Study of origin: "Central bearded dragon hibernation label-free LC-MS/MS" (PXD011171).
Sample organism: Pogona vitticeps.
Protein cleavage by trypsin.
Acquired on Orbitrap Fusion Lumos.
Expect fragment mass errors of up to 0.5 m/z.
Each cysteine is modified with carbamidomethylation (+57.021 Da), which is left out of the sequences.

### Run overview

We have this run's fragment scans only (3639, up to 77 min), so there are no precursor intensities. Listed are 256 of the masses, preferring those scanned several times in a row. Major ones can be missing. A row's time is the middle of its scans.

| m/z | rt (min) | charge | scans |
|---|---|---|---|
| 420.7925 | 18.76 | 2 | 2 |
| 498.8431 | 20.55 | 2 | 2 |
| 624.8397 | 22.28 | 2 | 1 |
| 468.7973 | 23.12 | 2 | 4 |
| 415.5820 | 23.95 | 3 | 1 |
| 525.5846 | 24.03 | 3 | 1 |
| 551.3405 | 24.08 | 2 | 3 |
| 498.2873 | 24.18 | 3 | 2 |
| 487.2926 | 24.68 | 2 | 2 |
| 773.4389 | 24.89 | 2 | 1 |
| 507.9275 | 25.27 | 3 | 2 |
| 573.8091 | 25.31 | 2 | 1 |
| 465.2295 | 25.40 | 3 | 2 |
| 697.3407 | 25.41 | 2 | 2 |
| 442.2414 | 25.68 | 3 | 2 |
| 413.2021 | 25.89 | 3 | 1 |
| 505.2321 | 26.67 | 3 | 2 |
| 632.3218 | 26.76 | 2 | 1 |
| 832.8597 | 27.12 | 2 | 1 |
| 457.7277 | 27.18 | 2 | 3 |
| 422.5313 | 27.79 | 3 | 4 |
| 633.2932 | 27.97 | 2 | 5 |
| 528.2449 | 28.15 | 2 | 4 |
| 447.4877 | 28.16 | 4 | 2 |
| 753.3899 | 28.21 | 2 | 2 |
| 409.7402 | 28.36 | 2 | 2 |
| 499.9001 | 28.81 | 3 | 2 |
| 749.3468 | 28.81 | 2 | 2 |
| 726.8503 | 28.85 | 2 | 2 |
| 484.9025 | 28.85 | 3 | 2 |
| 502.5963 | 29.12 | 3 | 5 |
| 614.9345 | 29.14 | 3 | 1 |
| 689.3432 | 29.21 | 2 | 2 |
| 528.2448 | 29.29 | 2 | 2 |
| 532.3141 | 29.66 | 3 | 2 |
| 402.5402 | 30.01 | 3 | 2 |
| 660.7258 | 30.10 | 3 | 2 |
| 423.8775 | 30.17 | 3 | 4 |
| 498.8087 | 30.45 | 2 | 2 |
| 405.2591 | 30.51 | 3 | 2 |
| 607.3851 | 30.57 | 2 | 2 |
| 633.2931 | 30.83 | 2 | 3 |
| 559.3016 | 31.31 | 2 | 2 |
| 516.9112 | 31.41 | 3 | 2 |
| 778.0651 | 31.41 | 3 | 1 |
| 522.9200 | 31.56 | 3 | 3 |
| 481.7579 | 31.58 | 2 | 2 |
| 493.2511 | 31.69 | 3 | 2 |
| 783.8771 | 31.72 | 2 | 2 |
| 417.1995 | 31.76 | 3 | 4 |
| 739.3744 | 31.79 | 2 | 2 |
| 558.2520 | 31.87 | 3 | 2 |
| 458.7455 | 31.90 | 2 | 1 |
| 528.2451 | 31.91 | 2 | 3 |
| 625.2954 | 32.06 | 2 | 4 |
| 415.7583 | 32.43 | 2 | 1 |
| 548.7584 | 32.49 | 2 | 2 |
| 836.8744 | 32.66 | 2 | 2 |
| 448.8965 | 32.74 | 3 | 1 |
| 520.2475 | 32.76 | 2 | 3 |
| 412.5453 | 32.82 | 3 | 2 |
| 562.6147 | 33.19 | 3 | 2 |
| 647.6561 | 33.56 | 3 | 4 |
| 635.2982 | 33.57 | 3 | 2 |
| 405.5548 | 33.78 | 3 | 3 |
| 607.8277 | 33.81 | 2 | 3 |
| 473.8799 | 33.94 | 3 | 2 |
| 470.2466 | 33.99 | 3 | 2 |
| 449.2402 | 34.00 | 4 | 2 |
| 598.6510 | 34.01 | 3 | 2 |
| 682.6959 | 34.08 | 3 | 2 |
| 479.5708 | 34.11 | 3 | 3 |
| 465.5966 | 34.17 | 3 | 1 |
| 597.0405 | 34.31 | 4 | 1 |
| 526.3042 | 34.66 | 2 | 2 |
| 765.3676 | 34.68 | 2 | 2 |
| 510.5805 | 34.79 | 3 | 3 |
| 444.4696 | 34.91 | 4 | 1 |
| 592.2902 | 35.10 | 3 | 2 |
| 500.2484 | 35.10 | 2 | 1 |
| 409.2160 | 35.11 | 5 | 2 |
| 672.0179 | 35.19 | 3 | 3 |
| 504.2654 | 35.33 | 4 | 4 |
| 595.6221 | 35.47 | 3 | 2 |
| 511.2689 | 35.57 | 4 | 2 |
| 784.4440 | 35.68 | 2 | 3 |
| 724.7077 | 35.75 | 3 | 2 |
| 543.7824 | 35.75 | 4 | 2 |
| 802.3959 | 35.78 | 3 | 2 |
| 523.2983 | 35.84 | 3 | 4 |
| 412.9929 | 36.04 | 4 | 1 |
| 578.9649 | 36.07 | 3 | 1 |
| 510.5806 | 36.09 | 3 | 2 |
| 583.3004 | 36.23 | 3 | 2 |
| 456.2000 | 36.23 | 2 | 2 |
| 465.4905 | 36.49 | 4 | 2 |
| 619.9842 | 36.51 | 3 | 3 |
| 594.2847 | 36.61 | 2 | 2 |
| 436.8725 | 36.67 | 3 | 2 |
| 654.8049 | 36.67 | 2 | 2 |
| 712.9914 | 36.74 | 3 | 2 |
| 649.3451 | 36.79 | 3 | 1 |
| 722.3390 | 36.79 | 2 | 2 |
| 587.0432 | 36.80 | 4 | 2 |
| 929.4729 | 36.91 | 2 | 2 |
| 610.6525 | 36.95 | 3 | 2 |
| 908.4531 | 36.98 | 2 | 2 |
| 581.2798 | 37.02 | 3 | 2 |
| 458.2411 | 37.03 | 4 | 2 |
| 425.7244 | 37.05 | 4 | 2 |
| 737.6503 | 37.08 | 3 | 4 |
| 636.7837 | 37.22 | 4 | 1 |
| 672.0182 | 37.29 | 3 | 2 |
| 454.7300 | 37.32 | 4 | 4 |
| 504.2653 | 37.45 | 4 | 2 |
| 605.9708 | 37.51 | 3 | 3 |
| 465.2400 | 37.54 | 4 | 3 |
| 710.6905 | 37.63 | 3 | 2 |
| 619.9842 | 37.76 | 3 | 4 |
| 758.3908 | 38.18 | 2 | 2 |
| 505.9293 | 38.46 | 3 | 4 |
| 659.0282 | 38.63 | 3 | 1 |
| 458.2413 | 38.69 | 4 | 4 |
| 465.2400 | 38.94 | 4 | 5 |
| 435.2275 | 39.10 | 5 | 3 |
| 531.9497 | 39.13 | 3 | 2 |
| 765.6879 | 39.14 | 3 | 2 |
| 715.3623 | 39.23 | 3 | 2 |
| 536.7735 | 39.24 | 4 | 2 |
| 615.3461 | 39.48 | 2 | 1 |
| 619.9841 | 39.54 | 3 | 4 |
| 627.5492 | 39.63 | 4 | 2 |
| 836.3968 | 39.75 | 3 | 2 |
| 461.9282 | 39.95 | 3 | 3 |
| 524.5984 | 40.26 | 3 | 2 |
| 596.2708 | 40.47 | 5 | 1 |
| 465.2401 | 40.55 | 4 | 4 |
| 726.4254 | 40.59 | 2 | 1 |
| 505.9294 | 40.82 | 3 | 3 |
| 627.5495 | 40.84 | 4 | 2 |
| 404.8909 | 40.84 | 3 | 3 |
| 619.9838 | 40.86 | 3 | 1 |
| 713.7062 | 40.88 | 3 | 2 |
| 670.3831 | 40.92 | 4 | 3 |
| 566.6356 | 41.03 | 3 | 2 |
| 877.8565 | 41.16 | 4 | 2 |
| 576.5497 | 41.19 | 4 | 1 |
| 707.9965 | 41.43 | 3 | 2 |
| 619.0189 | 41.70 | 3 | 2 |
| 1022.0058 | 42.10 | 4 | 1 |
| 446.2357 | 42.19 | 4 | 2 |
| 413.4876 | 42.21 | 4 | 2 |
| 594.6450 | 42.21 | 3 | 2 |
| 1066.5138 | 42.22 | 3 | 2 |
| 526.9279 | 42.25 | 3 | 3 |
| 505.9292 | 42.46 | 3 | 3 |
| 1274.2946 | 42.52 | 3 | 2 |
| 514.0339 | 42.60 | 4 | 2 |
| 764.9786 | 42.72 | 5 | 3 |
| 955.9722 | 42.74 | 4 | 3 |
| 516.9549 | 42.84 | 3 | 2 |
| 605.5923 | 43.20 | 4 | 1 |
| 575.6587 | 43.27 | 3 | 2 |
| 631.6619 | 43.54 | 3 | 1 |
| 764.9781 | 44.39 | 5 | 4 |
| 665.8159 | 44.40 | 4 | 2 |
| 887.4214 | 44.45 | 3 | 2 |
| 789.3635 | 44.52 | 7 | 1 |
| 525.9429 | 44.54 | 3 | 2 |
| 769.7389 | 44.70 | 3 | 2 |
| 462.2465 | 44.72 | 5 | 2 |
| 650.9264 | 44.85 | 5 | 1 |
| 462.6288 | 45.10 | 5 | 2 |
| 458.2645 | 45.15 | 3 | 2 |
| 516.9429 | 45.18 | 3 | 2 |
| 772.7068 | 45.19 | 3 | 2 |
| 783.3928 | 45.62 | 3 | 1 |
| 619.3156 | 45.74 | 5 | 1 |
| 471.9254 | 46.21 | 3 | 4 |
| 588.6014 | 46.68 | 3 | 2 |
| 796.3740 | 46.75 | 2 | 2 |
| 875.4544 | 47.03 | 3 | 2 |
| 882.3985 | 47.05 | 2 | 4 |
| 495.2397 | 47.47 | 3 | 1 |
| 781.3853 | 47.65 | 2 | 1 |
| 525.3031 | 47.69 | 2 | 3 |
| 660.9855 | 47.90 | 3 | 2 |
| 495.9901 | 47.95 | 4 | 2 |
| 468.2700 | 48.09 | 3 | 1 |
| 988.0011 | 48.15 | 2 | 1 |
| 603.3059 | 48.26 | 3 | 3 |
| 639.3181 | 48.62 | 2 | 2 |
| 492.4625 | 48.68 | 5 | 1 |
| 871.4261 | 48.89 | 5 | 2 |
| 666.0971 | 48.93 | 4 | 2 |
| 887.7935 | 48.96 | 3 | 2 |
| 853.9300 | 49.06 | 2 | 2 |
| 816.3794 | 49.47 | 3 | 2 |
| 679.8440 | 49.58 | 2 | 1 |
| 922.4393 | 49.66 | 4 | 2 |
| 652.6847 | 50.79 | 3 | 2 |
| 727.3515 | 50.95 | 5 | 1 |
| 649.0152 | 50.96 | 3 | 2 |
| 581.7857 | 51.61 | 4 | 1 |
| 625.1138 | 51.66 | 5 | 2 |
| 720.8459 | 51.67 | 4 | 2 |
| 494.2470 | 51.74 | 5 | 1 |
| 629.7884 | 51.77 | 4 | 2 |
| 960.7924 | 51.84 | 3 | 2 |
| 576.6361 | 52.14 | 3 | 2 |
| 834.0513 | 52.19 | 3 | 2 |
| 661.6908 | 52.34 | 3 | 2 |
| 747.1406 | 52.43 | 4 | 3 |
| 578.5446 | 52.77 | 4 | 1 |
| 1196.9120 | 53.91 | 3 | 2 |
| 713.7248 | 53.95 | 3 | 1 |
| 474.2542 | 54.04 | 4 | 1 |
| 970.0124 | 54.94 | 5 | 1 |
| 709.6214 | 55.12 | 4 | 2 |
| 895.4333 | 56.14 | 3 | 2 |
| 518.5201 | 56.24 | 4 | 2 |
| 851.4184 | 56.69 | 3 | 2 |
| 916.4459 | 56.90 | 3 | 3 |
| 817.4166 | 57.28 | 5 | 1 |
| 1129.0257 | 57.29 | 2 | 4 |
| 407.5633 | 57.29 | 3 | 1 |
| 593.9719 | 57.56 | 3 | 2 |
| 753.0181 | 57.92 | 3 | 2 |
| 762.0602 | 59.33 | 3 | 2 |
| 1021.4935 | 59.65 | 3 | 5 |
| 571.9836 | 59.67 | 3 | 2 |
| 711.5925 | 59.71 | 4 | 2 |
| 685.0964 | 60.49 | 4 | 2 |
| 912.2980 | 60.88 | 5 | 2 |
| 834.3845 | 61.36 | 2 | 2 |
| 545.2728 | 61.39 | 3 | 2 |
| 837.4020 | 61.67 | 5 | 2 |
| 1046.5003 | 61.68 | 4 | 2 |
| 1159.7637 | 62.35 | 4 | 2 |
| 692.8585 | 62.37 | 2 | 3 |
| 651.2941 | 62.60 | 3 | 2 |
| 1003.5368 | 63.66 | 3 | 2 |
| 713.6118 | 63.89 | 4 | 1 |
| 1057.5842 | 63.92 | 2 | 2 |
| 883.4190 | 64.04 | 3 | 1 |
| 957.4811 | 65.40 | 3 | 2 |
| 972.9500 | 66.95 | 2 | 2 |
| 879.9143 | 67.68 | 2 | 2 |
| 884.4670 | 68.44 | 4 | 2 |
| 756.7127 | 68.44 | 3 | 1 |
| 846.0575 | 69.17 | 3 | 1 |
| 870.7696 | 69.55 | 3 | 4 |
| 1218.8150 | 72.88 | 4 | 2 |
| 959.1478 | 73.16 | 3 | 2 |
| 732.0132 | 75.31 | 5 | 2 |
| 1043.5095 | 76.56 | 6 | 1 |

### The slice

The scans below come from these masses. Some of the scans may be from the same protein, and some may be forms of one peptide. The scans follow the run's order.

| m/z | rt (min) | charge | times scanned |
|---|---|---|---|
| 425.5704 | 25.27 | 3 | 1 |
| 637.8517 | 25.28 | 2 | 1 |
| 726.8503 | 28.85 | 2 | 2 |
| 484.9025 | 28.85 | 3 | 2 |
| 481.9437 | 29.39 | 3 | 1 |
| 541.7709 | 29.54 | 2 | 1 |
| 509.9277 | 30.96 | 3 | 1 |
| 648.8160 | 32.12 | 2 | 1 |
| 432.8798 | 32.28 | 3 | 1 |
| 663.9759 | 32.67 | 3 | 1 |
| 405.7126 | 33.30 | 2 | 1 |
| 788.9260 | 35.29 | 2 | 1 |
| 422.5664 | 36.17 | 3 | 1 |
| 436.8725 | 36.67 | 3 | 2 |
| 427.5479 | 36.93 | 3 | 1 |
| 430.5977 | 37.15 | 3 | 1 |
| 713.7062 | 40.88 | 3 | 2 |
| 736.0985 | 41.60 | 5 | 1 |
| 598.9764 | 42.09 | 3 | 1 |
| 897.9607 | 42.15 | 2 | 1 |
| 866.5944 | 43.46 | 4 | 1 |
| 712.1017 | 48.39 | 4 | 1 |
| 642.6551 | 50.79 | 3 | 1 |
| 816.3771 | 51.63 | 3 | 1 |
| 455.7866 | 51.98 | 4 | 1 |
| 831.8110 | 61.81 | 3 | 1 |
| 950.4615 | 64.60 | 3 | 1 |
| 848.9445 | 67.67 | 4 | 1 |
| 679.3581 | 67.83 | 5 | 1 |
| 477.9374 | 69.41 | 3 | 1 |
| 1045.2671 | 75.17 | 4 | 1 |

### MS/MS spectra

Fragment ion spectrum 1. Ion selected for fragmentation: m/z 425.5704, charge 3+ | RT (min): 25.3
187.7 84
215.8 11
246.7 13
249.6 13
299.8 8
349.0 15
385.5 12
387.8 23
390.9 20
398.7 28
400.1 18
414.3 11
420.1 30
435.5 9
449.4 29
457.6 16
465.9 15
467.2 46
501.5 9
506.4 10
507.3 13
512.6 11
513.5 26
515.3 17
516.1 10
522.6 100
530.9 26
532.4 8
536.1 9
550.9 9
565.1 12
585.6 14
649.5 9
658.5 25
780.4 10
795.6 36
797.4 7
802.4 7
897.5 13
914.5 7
Leading candidate: DVQHHGQKVVK
Probability correct: 99%
Annotated peaks: 465.9 = b8^2+, 467.2 = y8^2+, 506.4 = b9-18^2+, 515.3 = b9^2+, 530.9 = y9^2+, 565.1 = b10^2+, 658.5 = y6, 795.6 = y7, 802.4 = b7, 914.5 = y8-18

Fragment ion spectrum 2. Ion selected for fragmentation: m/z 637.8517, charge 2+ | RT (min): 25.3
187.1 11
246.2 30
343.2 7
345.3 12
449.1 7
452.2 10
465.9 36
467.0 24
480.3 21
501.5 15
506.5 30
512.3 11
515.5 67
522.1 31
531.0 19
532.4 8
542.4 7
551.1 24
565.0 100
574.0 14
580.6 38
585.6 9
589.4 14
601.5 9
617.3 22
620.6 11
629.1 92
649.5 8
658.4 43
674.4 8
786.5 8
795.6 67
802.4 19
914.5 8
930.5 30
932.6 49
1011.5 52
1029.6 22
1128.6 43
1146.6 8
Same neutral mass as scan 1, at another charge and at about the same time. The peaks in common include that scan's b7, b8^2+, b9^2+, b10^2+, y6, y7 and y9^2+.
Leading candidate: DVQHHGQKVVK
Probability correct: 99%
Annotated peaks: 187.1 = a2, 246.2 = y2, 343.2 = b3, 345.3 = y3, 452.2 = a4, 465.9 = b8^2+, 480.3 = b4, 515.5 = b9^2+, 531.0 = y9^2+, 565.0 = b10^2+, 580.6 = y10^2+, 601.5 = y5, 617.3 = b5, 629.1 = precursor-18^2+, 658.4 = y6, 674.4 = b6, 795.6 = y7, 802.4 = b7, 914.5 = y8-18, 930.5 = b8, 932.6 = y8, 1011.5 = b9-18, 1029.6 = b9, 1128.6 = b10

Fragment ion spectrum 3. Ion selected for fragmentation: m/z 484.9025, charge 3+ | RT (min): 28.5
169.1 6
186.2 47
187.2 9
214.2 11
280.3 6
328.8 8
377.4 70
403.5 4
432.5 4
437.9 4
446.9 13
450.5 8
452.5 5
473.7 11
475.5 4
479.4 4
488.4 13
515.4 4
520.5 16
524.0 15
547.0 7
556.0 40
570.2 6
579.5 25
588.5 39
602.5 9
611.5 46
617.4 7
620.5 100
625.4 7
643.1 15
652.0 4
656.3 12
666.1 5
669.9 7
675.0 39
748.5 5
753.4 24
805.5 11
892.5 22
Leading candidate: NVEAM(+15.99)SGMEGRKK
Probability correct: 99%
Annotated peaks: 186.2 = a2, 214.2 = b2, 403.5 = y7^2+, 437.9 = y8-18^2+, 446.9 = y8^2+, 488.4 = y4, 520.5 = y9^2+, 556.0 = y10^2+, 611.5 = y11-18^2+, 617.4 = y5, 620.5 = y11^2+, 669.9 = y12^2+, 748.5 = y6, 805.5 = y7, 892.5 = y8

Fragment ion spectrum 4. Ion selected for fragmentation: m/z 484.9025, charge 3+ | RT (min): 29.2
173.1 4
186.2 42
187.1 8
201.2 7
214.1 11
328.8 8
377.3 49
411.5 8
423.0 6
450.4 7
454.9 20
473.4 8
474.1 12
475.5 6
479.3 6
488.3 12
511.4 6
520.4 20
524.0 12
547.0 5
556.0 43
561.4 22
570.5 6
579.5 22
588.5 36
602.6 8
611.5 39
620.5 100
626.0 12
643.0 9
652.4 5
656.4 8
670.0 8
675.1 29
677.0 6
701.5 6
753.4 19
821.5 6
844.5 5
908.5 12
Same precursor as scan 3. A modification may sit on another residue here, which would move the fragments between the two sites. Shared peaks include that scan's b2, y4, y9^2+, y10^2+, y11^2+ and y12^2+.
Leading candidate: NVEAMSGM(+15.99)EGRKK
Probability correct: 98%
Annotated peaks: 186.2 = a2, 214.1 = b2, 411.5 = y7^2+, 454.9 = y8^2+, 474.1 = b9-18^2+, 488.3 = y4, 511.4 = y9-18^2+, 520.4 = y9^2+, 547.0 = y10-18^2+, 556.0 = y10^2+, 611.5 = y11-18^2+, 620.5 = y11^2+, 670.0 = y12^2+, 821.5 = y7, 908.5 = y8

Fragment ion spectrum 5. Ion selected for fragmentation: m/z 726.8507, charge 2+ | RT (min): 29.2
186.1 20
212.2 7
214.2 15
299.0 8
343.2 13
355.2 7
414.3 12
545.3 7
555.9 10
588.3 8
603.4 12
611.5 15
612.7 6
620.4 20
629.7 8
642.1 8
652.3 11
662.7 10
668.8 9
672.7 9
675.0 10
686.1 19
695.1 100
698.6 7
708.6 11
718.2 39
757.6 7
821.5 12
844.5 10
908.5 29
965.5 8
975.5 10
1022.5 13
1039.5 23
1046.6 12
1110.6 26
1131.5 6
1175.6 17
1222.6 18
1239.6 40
Same neutral mass as scan 3, in a different charge state. A modification may sit on another residue here, which would move the fragments between the two sites. Recurring here: that scan's b2, y10^2+ and y11^2+.
Leading candidate: NVEAMSGM(+15.99)EGRKK
Probability correct: 99%
Annotated peaks: 186.1 = a2, 214.2 = b2, 343.2 = b3, 414.3 = b4, 545.3 = b5, 555.9 = y10^2+, 611.5 = y11-18^2+, 620.4 = y11^2+, 718.2 = precursor-18^2+, 821.5 = y7, 908.5 = y8, 965.5 = b9, 1022.5 = b10, 1039.5 = y9, 1110.6 = y10, 1222.6 = y11-17, 1239.6 = y11

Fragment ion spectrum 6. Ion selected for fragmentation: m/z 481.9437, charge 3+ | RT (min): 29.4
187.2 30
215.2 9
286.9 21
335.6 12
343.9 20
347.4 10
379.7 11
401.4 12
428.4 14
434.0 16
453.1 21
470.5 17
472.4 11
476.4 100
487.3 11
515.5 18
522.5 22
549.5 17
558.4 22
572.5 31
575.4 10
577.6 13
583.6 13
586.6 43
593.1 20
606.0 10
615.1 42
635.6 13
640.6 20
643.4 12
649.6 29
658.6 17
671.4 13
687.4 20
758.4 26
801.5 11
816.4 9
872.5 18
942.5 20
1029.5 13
Leading candidate: KSGSLVANVVNDLK
Probability correct: 99%
Annotated peaks: 286.9 = b6^2+, 401.4 = y7^2+, 572.5 = b6, 586.6 = y11^2+, 593.1 = b12^2+, 606.0 = y12-18^2+, 615.1 = y12^2+, 640.6 = b13-18^2+, 643.4 = b7, 649.6 = b13^2+ or y13-18^2+, 658.6 = y13^2+, 687.4 = y6, 801.5 = y7, 872.5 = y8

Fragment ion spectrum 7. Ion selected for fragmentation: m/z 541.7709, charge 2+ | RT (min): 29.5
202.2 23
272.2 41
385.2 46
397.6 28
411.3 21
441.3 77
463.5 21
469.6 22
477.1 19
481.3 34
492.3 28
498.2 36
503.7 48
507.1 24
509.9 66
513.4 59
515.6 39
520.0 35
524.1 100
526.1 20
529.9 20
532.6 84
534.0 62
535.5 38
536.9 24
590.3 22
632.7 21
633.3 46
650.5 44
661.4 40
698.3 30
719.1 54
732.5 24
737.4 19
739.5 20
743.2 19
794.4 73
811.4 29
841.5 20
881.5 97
Leading candidate: SNSGSHQLPR
Probability correct: 99%
Annotated peaks: 202.2 = b2, 272.2 = y2, 385.2 = y3, 441.3 = y8^2+, 498.2 = y9^2+, 513.4 = y4, 532.6 = precursor-18^2+, 650.5 = y5, 698.3 = b7, 737.4 = y6, 794.4 = y7, 811.4 = b8, 881.5 = y8

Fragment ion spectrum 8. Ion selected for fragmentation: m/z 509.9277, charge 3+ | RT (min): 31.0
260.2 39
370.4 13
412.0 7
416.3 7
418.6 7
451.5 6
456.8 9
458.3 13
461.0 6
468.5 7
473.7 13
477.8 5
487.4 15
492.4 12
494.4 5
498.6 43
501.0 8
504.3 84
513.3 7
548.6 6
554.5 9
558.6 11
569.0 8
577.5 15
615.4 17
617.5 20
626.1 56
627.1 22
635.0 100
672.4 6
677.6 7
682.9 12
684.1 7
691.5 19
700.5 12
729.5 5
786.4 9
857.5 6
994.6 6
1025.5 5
Leading candidate: CNHNTREIKDLK
Probability correct: 99%
Annotated peaks: 260.2 = y2, 412.0 = b3, 418.6 = y10^3+, 451.5 = y7^2+, 456.8 = b7^2+ or y11^3+, 513.3 = b8^2+, 558.6 = y9^2+, 577.5 = b9^2+, 626.1 = b10-18^2+ or b10-17^2+, 635.0 = b10^2+, 684.1 = y11^2+, 691.5 = b11^2+, 1025.5 = b8

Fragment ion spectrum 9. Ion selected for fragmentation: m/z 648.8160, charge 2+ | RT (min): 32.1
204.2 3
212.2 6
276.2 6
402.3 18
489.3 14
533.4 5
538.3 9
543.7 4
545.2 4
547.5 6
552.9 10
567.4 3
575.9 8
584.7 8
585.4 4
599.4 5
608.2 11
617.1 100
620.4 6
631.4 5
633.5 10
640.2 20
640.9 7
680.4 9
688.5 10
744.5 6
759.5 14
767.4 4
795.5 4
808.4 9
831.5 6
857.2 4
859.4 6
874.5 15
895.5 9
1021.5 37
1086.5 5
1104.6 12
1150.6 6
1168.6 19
Leading candidate: KM(+15.99)FDAAKSPTGQ
Probability correct: 99%
Annotated peaks: 204.2 = y2, 276.2 = b2, 402.3 = y4, 489.3 = y5, 538.3 = b4, 599.4 = y6-18, 640.2 = precursor-18^2+, 680.4 = b6, 688.5 = y7, 759.5 = y8, 808.4 = b7, 874.5 = y9, 895.5 = b8, 1021.5 = y10, 1168.6 = y11

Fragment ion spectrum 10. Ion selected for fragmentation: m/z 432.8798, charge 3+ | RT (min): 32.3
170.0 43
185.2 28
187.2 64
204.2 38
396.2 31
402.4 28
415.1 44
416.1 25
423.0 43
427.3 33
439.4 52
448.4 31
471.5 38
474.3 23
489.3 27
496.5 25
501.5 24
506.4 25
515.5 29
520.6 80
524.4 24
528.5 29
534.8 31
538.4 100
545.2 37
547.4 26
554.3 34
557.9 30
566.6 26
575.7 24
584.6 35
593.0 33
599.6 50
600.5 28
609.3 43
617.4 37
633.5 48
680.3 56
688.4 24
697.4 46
Same neutral mass as scan 9, at another charge and at about the same time. Shared peaks include scan 9's b6, y2, y4, y5 and y7.
Leading candidate: KM(+15.99)FDAAKSPTGQ
Probability correct: 99%
Annotated peaks: 204.2 = y2, 402.4 = y4, 423.0 = b3, 448.4 = b8^2+, 489.3 = y5, 538.4 = b4 or b10-18^2+, 547.4 = b10^2+, 575.7 = b11^2+ or y11-18^2+, 609.3 = b5, 617.4 = y6, 680.3 = b6, 688.4 = y7

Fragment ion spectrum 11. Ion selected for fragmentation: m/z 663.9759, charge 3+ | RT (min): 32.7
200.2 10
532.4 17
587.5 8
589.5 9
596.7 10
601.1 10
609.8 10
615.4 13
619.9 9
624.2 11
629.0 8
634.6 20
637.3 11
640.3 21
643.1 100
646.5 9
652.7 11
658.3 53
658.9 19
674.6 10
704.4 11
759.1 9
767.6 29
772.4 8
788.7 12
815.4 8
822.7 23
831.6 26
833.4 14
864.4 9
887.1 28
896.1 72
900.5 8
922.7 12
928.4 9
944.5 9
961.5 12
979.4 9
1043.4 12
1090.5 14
Leading candidate: AKEQWEQEQEDKQGEK
Probability correct: 99%
Annotated peaks: 200.2 = b2, 589.5 = y5, 609.8 = y10^2+, 615.4 = a5 or b15^3+, 640.3 = y15^3+, 658.3 = precursor-18^3+, 674.6 = y11^2+, 704.4 = y6, 767.6 = y12^2+, 772.4 = b6, 815.4 = y7-18, 831.6 = y13^2+, 833.4 = y7, 887.1 = y14-18^2+, 896.1 = y14^2+, 900.5 = b7, 922.7 = b15^2+, 944.5 = y8-17, 961.5 = y8, 1090.5 = y9

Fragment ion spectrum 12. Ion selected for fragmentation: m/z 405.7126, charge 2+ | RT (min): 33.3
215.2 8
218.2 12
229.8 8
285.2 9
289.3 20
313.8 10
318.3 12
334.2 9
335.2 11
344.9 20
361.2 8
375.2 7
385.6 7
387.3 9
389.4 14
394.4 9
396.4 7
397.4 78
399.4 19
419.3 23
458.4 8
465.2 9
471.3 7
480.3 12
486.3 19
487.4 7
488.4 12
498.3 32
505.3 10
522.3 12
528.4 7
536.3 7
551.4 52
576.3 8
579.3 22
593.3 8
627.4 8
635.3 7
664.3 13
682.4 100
Leading candidate: KMFDAAK
Probability correct: 98%
Annotated peaks: 218.2 = y2, 289.3 = y3, 389.4 = b3-18, 505.3 = b4-17, 522.3 = b4, 551.4 = y5, 576.3 = b5-17, 593.3 = b5, 664.3 = b6, 682.4 = y6

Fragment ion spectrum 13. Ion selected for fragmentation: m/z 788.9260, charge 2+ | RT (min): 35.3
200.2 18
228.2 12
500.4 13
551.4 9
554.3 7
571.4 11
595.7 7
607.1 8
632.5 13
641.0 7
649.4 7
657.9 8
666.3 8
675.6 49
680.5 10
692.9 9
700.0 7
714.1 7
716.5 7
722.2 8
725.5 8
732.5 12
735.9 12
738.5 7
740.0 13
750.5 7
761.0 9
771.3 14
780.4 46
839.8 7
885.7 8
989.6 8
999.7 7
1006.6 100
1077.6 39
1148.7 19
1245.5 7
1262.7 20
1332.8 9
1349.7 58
Leading candidate: NISNAAPTKETFKR
Probability correct: 99%
Annotated peaks: 200.2 = a2, 228.2 = b2, 500.4 = b5, 551.4 = y4, 554.3 = b6-17, 571.4 = b6, 675.6 = y12^2+, 680.5 = y5, 692.9 = b13-18^2+, 780.4 = precursor-18^2+, 989.6 = y8-17, 1006.6 = y8, 1077.6 = y9, 1148.7 = y10, 1262.7 = y11, 1332.8 = y12-17, 1349.7 = y12

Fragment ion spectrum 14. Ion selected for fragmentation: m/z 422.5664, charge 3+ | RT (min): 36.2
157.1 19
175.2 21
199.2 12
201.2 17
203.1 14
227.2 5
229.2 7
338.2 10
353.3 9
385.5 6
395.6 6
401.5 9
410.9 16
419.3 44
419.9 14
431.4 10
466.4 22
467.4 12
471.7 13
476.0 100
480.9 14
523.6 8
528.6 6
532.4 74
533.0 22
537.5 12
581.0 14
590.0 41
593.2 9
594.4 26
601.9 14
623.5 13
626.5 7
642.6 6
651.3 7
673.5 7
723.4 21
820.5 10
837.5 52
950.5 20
Leading candidate: SLNLEDYKKR
Probability correct: 99%
Annotated peaks: 157.1 = y1-18, 175.2 = y1, 201.2 = b2, 410.9 = y6-18^2+, 419.3 = y6^2+, 431.4 = y3, 476.0 = y7^2+, 537.5 = b9-18^2+, 581.0 = y9-18^2+, 590.0 = y9^2+, 594.4 = y4

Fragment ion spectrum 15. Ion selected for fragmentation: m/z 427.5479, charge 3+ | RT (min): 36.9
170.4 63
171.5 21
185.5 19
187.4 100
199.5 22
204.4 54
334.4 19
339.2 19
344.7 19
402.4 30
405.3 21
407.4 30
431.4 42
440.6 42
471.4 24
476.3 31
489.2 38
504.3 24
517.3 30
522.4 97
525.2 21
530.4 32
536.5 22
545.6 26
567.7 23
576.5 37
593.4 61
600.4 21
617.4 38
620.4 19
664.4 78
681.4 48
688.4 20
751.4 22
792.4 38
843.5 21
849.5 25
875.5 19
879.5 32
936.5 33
Compared with scan 9, this peptide measures about 16.00 Da lighter. The peaks in common include scan 9's y4 and y7. Shifted by that mass: that scan's b4 to 522.4, b6 to 664.4, b7 to 792.4, b8 to 879.5.
Leading candidate: KMFDAAKSPTGQ
Probability correct: 99%
Annotated peaks: 204.4 = b3^2+ or y2, 344.7 = y7^2+, 402.4 = y4, 407.4 = b3, 431.4 = b8-18^2+, 440.6 = b8^2+, 471.4 = y5-18, 489.2 = y5 or b9^2+, 504.3 = b4-18, 522.4 = b4, 530.4 = b10-18^2+, 567.7 = b11^2+ or y11-18^2+, 593.4 = b5, 600.4 = y6-17, 617.4 = y6, 664.4 = b6, 688.4 = y7, 792.4 = b7, 879.5 = b8

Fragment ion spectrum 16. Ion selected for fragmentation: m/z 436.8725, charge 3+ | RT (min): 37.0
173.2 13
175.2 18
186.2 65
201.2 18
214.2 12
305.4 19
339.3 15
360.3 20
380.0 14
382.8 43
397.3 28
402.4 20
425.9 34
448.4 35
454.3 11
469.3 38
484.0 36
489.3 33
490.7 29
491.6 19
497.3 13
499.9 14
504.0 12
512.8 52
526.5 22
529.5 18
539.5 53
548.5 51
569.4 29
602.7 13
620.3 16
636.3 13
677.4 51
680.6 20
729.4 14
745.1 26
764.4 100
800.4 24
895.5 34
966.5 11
Relative to scan 3, this peptide measures about 144.09 Da lighter. The peaks in common include that scan's b2. Moved by the same mass, divided by the ion's charge: scan 3's y9^2+ to 448.4 (y8^2+ here), y10^2+ to 484.0 (y9^2+ here), y11^2+ to 548.5 (y10^2+ here).
Leading candidate: NVEAMSGMEGRK
Probability correct: 99%
Annotated peaks: 186.2 = a2, 214.2 = b2, 339.3 = y6^2+, 360.3 = y3, 382.8 = y7^2+, 448.4 = y8^2+, 484.0 = y9^2+, 489.3 = y4, 504.0 = b10^2+, 548.5 = y10^2+, 620.3 = y5, 677.4 = y6, 764.4 = y7, 895.5 = y8, 966.5 = y9

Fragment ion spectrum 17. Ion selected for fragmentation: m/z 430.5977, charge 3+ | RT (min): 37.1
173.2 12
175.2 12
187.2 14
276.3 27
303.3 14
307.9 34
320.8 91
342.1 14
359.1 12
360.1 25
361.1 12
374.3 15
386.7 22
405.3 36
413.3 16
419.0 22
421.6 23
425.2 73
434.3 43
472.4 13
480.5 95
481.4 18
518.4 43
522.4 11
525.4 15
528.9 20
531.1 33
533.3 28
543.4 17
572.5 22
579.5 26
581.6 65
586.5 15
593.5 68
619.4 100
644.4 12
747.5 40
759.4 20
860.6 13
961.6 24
Leading candidate: KTVTIKTIETR
Probability correct: 99%
Annotated peaks: 175.2 = y1, 276.3 = y2, 374.3 = y6^2+, 386.7 = b7^2+, 405.3 = y3, 413.3 = b4-17, 434.3 = b8-18^2+, 472.4 = y8-18^2+, 518.4 = y4, 525.4 = b5-18, 531.1 = y9^2+, 543.4 = b5, 572.5 = y10-18^2+, 581.6 = y10^2+, 619.4 = y5, 747.5 = y6, 860.6 = y7, 961.6 = y8

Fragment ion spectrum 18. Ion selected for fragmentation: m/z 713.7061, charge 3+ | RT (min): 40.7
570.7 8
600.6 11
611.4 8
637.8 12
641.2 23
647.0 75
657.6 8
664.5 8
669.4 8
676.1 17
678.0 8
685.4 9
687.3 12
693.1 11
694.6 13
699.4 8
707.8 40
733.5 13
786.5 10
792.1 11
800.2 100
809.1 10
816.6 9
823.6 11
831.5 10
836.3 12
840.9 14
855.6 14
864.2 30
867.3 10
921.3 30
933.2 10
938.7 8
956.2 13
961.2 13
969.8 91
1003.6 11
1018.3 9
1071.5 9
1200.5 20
Leading candidate: NSPNQPQVRDGNVGYPKLR
Probability correct: 99%
Annotated peaks: 637.8 = y11^2+, 647.0 = y17^3+, 707.8 = precursor-18^3+, 733.5 = y6, 800.2 = y14^2+, 864.2 = y15^2+, 921.3 = y16^2+, 969.8 = y17^2+, 1003.6 = y9

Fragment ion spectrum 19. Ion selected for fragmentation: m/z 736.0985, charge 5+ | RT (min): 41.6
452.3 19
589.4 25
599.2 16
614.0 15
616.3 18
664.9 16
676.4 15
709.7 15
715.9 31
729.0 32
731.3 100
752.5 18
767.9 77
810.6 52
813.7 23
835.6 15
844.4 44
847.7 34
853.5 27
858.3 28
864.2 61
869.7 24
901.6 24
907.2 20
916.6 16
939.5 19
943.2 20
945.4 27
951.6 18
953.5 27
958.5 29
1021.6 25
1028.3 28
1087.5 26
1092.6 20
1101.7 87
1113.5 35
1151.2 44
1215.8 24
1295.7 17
Leading candidate: GRNCQDINECEVGNECRDDEICSNYHGGYR
Probability correct: 99%
Annotated peaks: 452.3 = y4, 589.4 = y5, 599.2 = b5-17, 614.0 = y10^2+, 616.3 = b5, 715.9 = y17^3+, 731.3 = b6, 752.5 = y6, 767.9 = y19^3+, 844.4 = b7, 864.2 = y21^3+, 907.2 = y22^3+, 945.4 = y23^3+, 951.6 = y15^2+, 953.5 = y8, 958.5 = b8, 1087.5 = b9, 1092.6 = y18-18^2+, 1101.7 = y18^2+, 1113.5 = y9, 1151.2 = y19^2+, 1215.8 = y20^2+, 1295.7 = y21^2+

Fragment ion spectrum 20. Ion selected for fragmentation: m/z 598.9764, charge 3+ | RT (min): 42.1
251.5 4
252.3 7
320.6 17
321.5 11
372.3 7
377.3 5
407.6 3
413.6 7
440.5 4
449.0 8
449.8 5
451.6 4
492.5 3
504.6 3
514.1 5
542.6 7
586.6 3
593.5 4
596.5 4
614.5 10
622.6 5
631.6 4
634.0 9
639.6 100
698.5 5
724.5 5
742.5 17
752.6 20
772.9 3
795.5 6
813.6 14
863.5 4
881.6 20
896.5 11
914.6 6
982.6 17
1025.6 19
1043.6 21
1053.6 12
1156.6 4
Leading candidate: LHTVYQATELPETHR
Probability correct: 99%
Annotated peaks: 320.6 = y5^2+, 407.6 = b7^2+, 449.0 = b8-18^2+ or y11^3+, 596.5 = b5-18, 614.5 = b5, 639.6 = y5, 724.5 = b6-18, 742.5 = b6 or b13^2+, 752.6 = y6, 772.9 = y13^2+, 795.5 = b7-18, 813.6 = b7, 863.5 = y7-18, 881.6 = y7, 896.5 = b8-18, 914.6 = b8, 982.6 = y8, 1025.6 = b9-18, 1043.6 = b9, 1053.6 = y9, 1156.6 = b10

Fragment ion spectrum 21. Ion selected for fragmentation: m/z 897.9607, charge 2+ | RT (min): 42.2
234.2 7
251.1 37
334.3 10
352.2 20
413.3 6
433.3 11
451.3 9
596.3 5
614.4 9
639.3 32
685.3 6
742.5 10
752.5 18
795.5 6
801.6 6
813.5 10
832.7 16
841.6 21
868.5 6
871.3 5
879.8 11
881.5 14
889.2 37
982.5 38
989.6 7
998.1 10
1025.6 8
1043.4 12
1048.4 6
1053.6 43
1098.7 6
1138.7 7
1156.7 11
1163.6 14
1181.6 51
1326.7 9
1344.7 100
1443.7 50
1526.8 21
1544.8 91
Same neutral mass as scan 20, in a different charge state and at about the same time. The peaks in common include that scan's b7, b9, b10, y5, y6, y7, y8 and y9.
Leading candidate: LHTVYQATELPETHR
Probability correct: 99%
Annotated peaks: 234.2 = b2-17, 251.1 = b2, 334.3 = b3-18, 352.2 = b3, 413.3 = y3, 433.3 = b4-18, 451.3 = b4, 596.3 = b5-18, 614.4 = b5, 639.3 = y5, 742.5 = b6, 752.5 = y6, 795.5 = b7-18, 813.5 = b7, 832.7 = y14-18^2+, 841.6 = y14^2+, 881.5 = y7, 889.2 = precursor-18^2+, 982.5 = y8, 1025.6 = b9-18, 1043.4 = b9, 1053.6 = y9, 1138.7 = b10-18, 1156.7 = b10, 1163.6 = y10-18, 1181.6 = y10, 1326.7 = y11-18, 1344.7 = y11, 1443.7 = y12, 1526.8 = y13-18, 1544.8 = y13

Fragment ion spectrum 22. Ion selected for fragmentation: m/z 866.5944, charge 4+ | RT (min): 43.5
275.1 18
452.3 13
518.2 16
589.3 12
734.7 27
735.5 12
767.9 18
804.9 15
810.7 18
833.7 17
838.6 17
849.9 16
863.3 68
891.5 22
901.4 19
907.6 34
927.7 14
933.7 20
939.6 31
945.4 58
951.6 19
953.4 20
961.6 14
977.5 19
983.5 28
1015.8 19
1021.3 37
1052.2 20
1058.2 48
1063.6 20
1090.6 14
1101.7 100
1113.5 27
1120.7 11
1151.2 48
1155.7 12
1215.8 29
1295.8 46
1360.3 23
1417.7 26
Against scan 19, this peptide measures about 213.11 Da lighter. Recurring here: that scan's y9, y15^2+, y18^2+, y19^2+, y19^3+, y20^2+, y21^2+ and y23^3+. Shifted by that mass: scan 19's b6 to 518.2 (b4 here).
Leading candidate: NCQDINECEVGNECRDDEICSNYHGGYR
Probability correct: 99%
Annotated peaks: 275.1 = b2, 452.3 = y4, 518.2 = b4, 589.3 = y5, 734.7 = y18^3+, 767.9 = y19^3+, 810.7 = y20^3+, 945.4 = y23^3+, 951.6 = y15^2+, 953.4 = y8, 1015.8 = y16^2+, 1021.3 = y25^3+, 1101.7 = y18^2+, 1113.5 = y9, 1151.2 = y19^2+, 1215.8 = y20^2+, 1295.8 = y21^2+, 1360.3 = y22^2+

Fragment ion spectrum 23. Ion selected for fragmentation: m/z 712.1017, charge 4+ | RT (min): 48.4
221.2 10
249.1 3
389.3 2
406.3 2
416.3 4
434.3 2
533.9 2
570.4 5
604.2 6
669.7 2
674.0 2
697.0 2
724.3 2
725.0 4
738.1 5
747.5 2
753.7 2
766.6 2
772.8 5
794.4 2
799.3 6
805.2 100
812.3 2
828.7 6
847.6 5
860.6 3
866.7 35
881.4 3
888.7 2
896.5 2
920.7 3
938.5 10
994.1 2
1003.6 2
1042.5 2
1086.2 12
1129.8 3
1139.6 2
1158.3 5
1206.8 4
Leading candidate: TFGGAPGSPSFPRASFGASKGSSASSISSR
Probability correct: 99%
Annotated peaks: 221.2 = a2, 249.1 = b2, 416.3 = b5-18, 434.3 = b5, 570.4 = b7-18, 753.7 = y23^3+, 794.4 = y8, 805.2 = y25^3+, 828.7 = y26^3+, 866.7 = y28^3+, 881.4 = y9, 920.7 = y19^2+, 938.5 = y10, 1086.2 = y22^2+, 1129.8 = y23^2+, 1158.3 = y24^2+, 1206.8 = y25^2+

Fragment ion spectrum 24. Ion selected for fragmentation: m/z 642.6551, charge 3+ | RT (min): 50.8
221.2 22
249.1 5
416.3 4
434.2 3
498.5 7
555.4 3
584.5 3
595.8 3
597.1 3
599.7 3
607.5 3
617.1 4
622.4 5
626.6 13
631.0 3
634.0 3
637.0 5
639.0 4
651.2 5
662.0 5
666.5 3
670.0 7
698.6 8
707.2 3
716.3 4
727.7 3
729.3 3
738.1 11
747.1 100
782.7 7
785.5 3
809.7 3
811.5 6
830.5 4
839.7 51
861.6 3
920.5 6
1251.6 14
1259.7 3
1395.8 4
Against scan 23, this peptide measures about 919.43 Da lighter. The peaks in common include scan 23's b2 and b5. Moved by the same mass, divided by the ion's charge: that scan's y22^2+ to 626.6 (y12^2+ here), y23^2+ to 670.0 (y13^2+ here), y24^2+ to 698.6 (y14^2+ here), y25^2+ to 747.1 (y15^2+ here).
Leading candidate: TFGGAPGSPSFPRASFGASK
Probability correct: 99%
Annotated peaks: 221.2 = a2, 249.1 = b2, 416.3 = b5-18, 434.2 = b5, 626.6 = y12^2+, 670.0 = y13^2+, 698.6 = y14^2+, 738.1 = y15-18^2+, 747.1 = y15^2+, 830.5 = y18-18^2+, 839.7 = y18^2+, 920.5 = y9, 1251.6 = y12, 1259.7 = b13, 1395.8 = y14

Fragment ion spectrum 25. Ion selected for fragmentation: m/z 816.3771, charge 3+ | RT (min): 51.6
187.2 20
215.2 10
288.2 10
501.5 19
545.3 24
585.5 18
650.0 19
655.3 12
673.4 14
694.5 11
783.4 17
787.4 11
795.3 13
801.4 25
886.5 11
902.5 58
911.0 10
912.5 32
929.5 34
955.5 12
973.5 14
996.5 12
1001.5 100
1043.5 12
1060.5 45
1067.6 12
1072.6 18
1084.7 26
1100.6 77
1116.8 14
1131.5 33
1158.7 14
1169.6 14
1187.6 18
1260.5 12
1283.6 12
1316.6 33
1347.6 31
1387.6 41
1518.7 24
Leading candidate: TIETRDGEVVSEAMQQQHEM(+15.99)L
Probability correct: 99%
Annotated peaks: 187.2 = a2, 215.2 = b2, 501.5 = b9^2+, 545.3 = y4, 585.5 = b11-18^2+, 650.0 = b12-18^2+, 655.3 = y5-18, 673.4 = y5, 694.5 = b13^2+, 783.4 = y6-18, 801.4 = y6, 902.5 = b8, 929.5 = y7, 973.5 = a9, 1001.5 = b9, 1043.5 = y8-17 or y18-18^2+, 1060.5 = y8, 1100.6 = b10, 1116.8 = y19^2+, 1131.5 = y9, 1158.7 = b20^2+, 1169.6 = b11-18, 1187.6 = b11, 1260.5 = y10, 1316.6 = b12, 1347.6 = y11, 1387.6 = b13, 1518.7 = b14

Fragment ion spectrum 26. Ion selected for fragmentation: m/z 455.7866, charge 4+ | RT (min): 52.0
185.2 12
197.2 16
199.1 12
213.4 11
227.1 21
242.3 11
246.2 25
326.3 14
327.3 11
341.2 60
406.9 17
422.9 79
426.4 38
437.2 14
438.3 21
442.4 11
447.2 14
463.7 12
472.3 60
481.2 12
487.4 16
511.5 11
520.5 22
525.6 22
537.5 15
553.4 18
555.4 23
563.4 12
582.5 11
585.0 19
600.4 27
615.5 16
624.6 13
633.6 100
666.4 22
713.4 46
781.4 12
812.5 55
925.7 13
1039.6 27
Leading candidate: KIVITPENIVLKPEVK
Probability correct: 99%
Annotated peaks: 242.3 = b2, 246.2 = y2, 341.2 = b3, 406.9 = y7^2+, 422.9 = y11^3+, 426.4 = a4, 463.7 = y8^2+, 472.3 = y4, 511.5 = y9-18^2+, 520.5 = y9^2+, 537.5 = b5-18, 555.4 = b5, 585.0 = y10^2+, 600.4 = y5, 633.6 = y11^2+, 713.4 = y6, 781.4 = b7, 812.5 = y7, 925.7 = y8, 1039.6 = y9

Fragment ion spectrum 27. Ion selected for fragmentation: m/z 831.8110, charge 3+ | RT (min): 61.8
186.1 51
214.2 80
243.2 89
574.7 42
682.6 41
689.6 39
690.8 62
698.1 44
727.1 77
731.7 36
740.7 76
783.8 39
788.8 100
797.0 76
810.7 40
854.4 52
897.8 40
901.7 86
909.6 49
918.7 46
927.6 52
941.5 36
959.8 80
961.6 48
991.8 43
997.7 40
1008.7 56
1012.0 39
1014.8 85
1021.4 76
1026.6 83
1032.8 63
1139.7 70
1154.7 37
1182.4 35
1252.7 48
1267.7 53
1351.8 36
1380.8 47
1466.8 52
Leading candidate: IVLKPEAKEEENVLLVDLKQSV
Probability correct: 90%
Annotated peaks: 574.7 = y5, 689.6 = y6, 690.8 = b12^2+, 740.7 = b13^2+, 797.0 = b14^2+, 901.7 = y8, 1008.7 = b9, 1014.8 = y9, 1380.8 = b12

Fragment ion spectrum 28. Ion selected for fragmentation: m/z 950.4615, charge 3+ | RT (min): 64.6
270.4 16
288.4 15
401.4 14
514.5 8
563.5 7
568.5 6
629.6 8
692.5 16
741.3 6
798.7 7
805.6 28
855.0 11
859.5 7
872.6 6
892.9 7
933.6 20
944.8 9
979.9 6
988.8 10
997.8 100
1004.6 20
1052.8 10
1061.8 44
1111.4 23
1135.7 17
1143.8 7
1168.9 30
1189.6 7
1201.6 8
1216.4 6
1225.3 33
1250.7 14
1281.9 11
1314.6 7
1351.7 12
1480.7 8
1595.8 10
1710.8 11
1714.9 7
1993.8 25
Leading candidate: SSLLLDVKPWDDETDMAKLEECVR
Probability correct: 99%
Annotated peaks: 270.4 = b3-18, 288.4 = b3, 401.4 = b4, 514.5 = b5, 563.5 = y4, 568.5 = y9^2+, 629.6 = b6, 692.5 = y5, 798.7 = y13^2+, 805.6 = y6, 855.0 = y21^3+, 933.6 = y7, 944.8 = precursor-18^3+, 988.8 = y16-18^2+, 997.8 = y16^2+, 1004.6 = y8, 1052.8 = y17-18^2+, 1061.8 = y17^2+, 1111.4 = y18^2+, 1135.7 = y9, 1168.9 = y19^2+, 1216.4 = y20-18^2+, 1225.3 = y20^2+, 1250.7 = y10, 1281.9 = y21^2+, 1351.7 = y11, 1480.7 = y12, 1595.8 = y13, 1710.8 = y14, 1714.9 = b15, 1993.8 = y16

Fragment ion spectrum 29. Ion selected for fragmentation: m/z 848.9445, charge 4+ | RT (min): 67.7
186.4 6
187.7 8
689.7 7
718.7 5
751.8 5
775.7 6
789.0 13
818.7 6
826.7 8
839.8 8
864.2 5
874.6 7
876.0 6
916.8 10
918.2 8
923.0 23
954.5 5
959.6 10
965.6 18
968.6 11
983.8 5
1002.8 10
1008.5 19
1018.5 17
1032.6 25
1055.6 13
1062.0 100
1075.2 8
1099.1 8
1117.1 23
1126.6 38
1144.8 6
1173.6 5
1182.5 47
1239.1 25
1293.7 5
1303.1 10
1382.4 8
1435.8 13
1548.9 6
Leading candidate: VLSAEECQLIQSTWAKLGPHLDKVGGEALSR
Probability correct: 99%
Annotated peaks: 186.4 = b4^2+, 718.7 = y14^2+, 874.6 = y17^2+, 916.8 = y9 or y25-17^3+, 923.0 = b16^2+, 965.6 = y26^3+, 1008.5 = y27^3+ or b18^2+, 1018.5 = y19^2+, 1062.0 = y20^2+, 1126.6 = b10-17 or y11-18, 1144.8 = y11, 1182.5 = y22^2+, 1239.1 = b22^2+ or y23^2+, 1293.7 = y24-18^2+, 1303.1 = y24^2+ or b23^2+, 1435.8 = y14, 1548.9 = y15

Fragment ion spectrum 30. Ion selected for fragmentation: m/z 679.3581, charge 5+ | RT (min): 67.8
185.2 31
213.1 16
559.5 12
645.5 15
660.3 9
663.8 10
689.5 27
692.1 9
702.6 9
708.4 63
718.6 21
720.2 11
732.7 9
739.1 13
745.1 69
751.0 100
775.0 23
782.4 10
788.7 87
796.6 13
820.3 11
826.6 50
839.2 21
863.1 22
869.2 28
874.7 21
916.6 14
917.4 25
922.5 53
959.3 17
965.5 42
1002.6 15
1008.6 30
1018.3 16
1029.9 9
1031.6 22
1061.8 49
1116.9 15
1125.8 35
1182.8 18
Same neutral mass as scan 29, at another charge and at about the same time. Recurring here: that scan's y14^2+, y17^2+, y19^2+, y20^2+ and y26^3+.
Leading candidate: VLSAEECQLIQSTWAKLGPHLDKVGGEALSR
Probability correct: 99%
Annotated peaks: 185.2 = a2, 213.1 = b2, 645.5 = y18^3+, 689.5 = y7, 708.4 = y20^3+, 718.6 = y14^2+, 751.0 = y21^3+, 775.0 = y15^2+, 788.7 = y8 or y22^3+, 826.6 = y23^3+ or b22^3+, 839.2 = y16^2+, 869.2 = y24^3+ or b23^3+, 874.7 = y17^2+, 916.6 = y9, 917.4 = b8, 922.5 = y25^3+, 965.5 = y26^3+, 1002.6 = a9 or y27-18^3+, 1018.3 = y19^2+, 1031.6 = y10, 1061.8 = y20^2+, 1125.8 = y21^2+

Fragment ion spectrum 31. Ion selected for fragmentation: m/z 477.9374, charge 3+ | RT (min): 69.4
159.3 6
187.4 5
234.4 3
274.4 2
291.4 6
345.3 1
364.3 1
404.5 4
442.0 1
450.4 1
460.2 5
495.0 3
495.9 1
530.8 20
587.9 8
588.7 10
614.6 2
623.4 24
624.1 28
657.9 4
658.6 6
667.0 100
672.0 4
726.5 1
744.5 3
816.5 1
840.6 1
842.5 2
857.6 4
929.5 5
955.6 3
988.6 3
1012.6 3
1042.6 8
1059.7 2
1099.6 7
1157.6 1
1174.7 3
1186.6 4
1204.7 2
Leading candidate: VSADAMLRALLGSK
Probability correct: 99%
Annotated peaks: 159.3 = a2, 234.4 = y2, 291.4 = y3, 404.5 = y4, 495.0 = y9^2+, 530.8 = y10^2+, 587.9 = y11^2+, 623.4 = y12^2+, 657.9 = y13-18^2+, 667.0 = y13^2+, 744.5 = y7, 857.6 = y8, 988.6 = y9, 1042.6 = y10-17, 1059.7 = y10, 1174.7 = y11

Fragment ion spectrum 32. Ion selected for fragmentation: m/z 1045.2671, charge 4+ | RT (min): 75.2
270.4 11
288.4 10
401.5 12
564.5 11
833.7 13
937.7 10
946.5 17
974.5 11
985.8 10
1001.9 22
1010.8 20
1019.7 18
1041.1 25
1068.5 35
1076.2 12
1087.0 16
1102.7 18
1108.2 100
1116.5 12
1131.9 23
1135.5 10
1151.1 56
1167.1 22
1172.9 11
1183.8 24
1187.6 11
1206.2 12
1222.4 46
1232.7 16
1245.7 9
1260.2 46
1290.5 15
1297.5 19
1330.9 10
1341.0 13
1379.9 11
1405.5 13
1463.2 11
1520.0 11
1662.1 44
Compared with scan 28, this peptide measures about 1328.68 Da heavier. The peaks in common include that scan's b3 and b4. Moved by the same mass, divided by the ion's charge: that scan's y9^2+ to 1232.7 (y22^2+ here), y13^2+ to 1463.2 (y26^2+ here), y16^2+ to 1662.1 (y29^2+ here).
Leading candidate: SSLLLDVKPWDDETDMAKLEECVRSIQADGLVWGSSK
Probability correct: 99%
Annotated peaks: 270.4 = b3-18, 288.4 = b3, 401.5 = b4, 564.5 = y5, 833.7 = y8, 946.5 = y17^2+, 1019.7 = y10, 1041.1 = precursor-18^4+, 1076.2 = y28^3+, 1108.2 = y29^3+, 1131.9 = y20^2+, 1151.1 = y30^3+, 1172.9 = b31^3+, 1222.4 = y32^3+, 1232.7 = y22^2+, 1260.2 = y33^3+, 1290.5 = y23^2+, 1330.9 = y13-17, 1341.0 = y24^2+, 1405.5 = y25^2+, 1463.2 = y26^2+, 1662.1 = y29^2+

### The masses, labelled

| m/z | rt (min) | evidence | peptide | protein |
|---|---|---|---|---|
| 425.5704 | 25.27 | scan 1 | DVQHHGQKVVK | Hemoglobin subunit alpha-D-like (A0A6J0V5V6) (or a close relative) |
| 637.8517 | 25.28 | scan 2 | DVQHHGQKVVK | Hemoglobin subunit alpha-D-like (A0A6J0V5V6) (or a close relative) |
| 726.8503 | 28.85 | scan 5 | NVEAMSGM(+15.99)EGRKK | TNNI1 |
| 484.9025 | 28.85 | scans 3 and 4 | NVEAM(+15.99)SGMEGRKK | TNNI1 |
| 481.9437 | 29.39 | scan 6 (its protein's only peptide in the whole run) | KSGSLVANVVNDLK | Protocadherin beta-15-like isoform X3 (A0ABM5G9Z7) (rests on one peptide) |
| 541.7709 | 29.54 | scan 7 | SNSGSHQLPR | BAG3 |
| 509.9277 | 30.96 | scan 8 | CNHNTREIKDLK | TNNI1 |
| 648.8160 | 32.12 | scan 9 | KM(+15.99)FDAAKSPTGQ | TNNI1 |
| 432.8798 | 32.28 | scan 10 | KM(+15.99)FDAAKSPTGQ | TNNI1 |
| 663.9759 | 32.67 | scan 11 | AKEQWEQEQEDKQGEK | TNNI1 |
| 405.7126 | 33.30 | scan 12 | KMFDAAK | TNNI1 |
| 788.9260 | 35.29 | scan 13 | NISNAAPTKETFKR | CAVIN4 |
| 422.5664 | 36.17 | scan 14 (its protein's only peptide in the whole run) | SLNLEDYKKR | RTF1 (rests on one peptide) |
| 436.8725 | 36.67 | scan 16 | NVEAMSGMEGRK | TNNI1 |
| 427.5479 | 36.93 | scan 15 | KMFDAAKSPTGQ | TNNI1 |
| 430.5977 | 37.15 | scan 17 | KTVTIKTIETR | DES |
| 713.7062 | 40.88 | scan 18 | NSPNQPQVRDGNVGYPKLR | BAG3 |
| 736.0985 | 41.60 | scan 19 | GRNCQDINECEVGNECRDDEICSNYHGGYR | EFEMP1 |
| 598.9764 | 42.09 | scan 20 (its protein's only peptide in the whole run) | LHTVYQATELPETHR | ACADS (rests on one peptide) |
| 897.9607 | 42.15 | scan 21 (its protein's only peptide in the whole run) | LHTVYQATELPETHR | ACADS (rests on one peptide) |
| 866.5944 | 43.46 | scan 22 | NCQDINECEVGNECRDDEICSNYHGGYR | EFEMP1 |
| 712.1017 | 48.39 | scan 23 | TFGGAPGSPSFPRASFGASKGSSASSISSR | DES |
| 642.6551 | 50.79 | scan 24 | TFGGAPGSPSFPRASFGASK | DES |
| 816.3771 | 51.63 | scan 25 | TIETRDGEVVSEAMQQQHEM(+15.99)L | DES |
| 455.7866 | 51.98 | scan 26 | KIVITPENIVLKPEVK | CAVIN4 |
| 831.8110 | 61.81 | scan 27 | IVLKPEAKEEENVLLVDLKQSV | CAVIN4 |
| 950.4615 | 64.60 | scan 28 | SSLLLDVKPWDDETDMAKLEECVR | EEF1B2 |
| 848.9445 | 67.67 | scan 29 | VLSAEECQLIQSTWAKLGPHLDKVGGEALSR | Hemoglobin subunit alpha-D-like (A0A6J0V5V6) (or a close relative) |
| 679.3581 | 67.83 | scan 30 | VLSAEECQLIQSTWAKLGPHLDKVGGEALSR | Hemoglobin subunit alpha-D-like (A0A6J0V5V6) (or a close relative) |
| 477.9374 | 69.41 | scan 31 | VSADAMLRALLGSK | TNNI1 |
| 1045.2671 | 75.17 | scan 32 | SSLLLDVKPWDDETDMAKLEECVRSIQADGLVWGSSK | EEF1B2 |

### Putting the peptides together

- Scans 1, 2, 29 and 30: 2 peptides of Hemoglobin subunit alpha-D-like (LOC110089112, A0A6J0V5V6). These scans cover residues 2-32 and 55-65 of its 142 residues.
- Scans 3, 4, 5, 8, 9, 10, 11, 12, 15, 16 and 31: 7 peptides of Troponin I, slow skeletal muscle (TNNI1, A0ABM5G6G3). These scans cover residues 5-20, 66-77, 97-110 and 143-166 of its 166 residues.
- Scans 7 and 18: 2 peptides of BAG family molecular chaperone regulator 3 (BAG3, A0A6J0T4C0). These scans cover residues 72-90 and 200-209 of its 558 residues.
- Scans 13, 26 and 27: 3 peptides of Muscle-restricted coiled-coil protein (CAVIN4, A0A6J0TWU3). These scans cover residues 247-260, 323-338 and 345-366 of its 366 residues.
- Scans 17, 23, 24 and 25: 4 peptides of Desmin (DES, A0A6J0THG0). These scans cover residues 17-46 and 436-462 of its 462 residues.
- Scans 19 and 22: 2 peptides of EGF-containing fibulin-like extracellular matrix protein 1 isoform X1 (EFEMP1, A0ABM5FCV2). These scans cover residues 284-313 of its 447 residues.
- Scans 28 and 32: 2 peptides of Elongation factor 1-beta (EEF1B2, A0A6J0SJ64). These scans cover residues 139-175 of its 224 residues.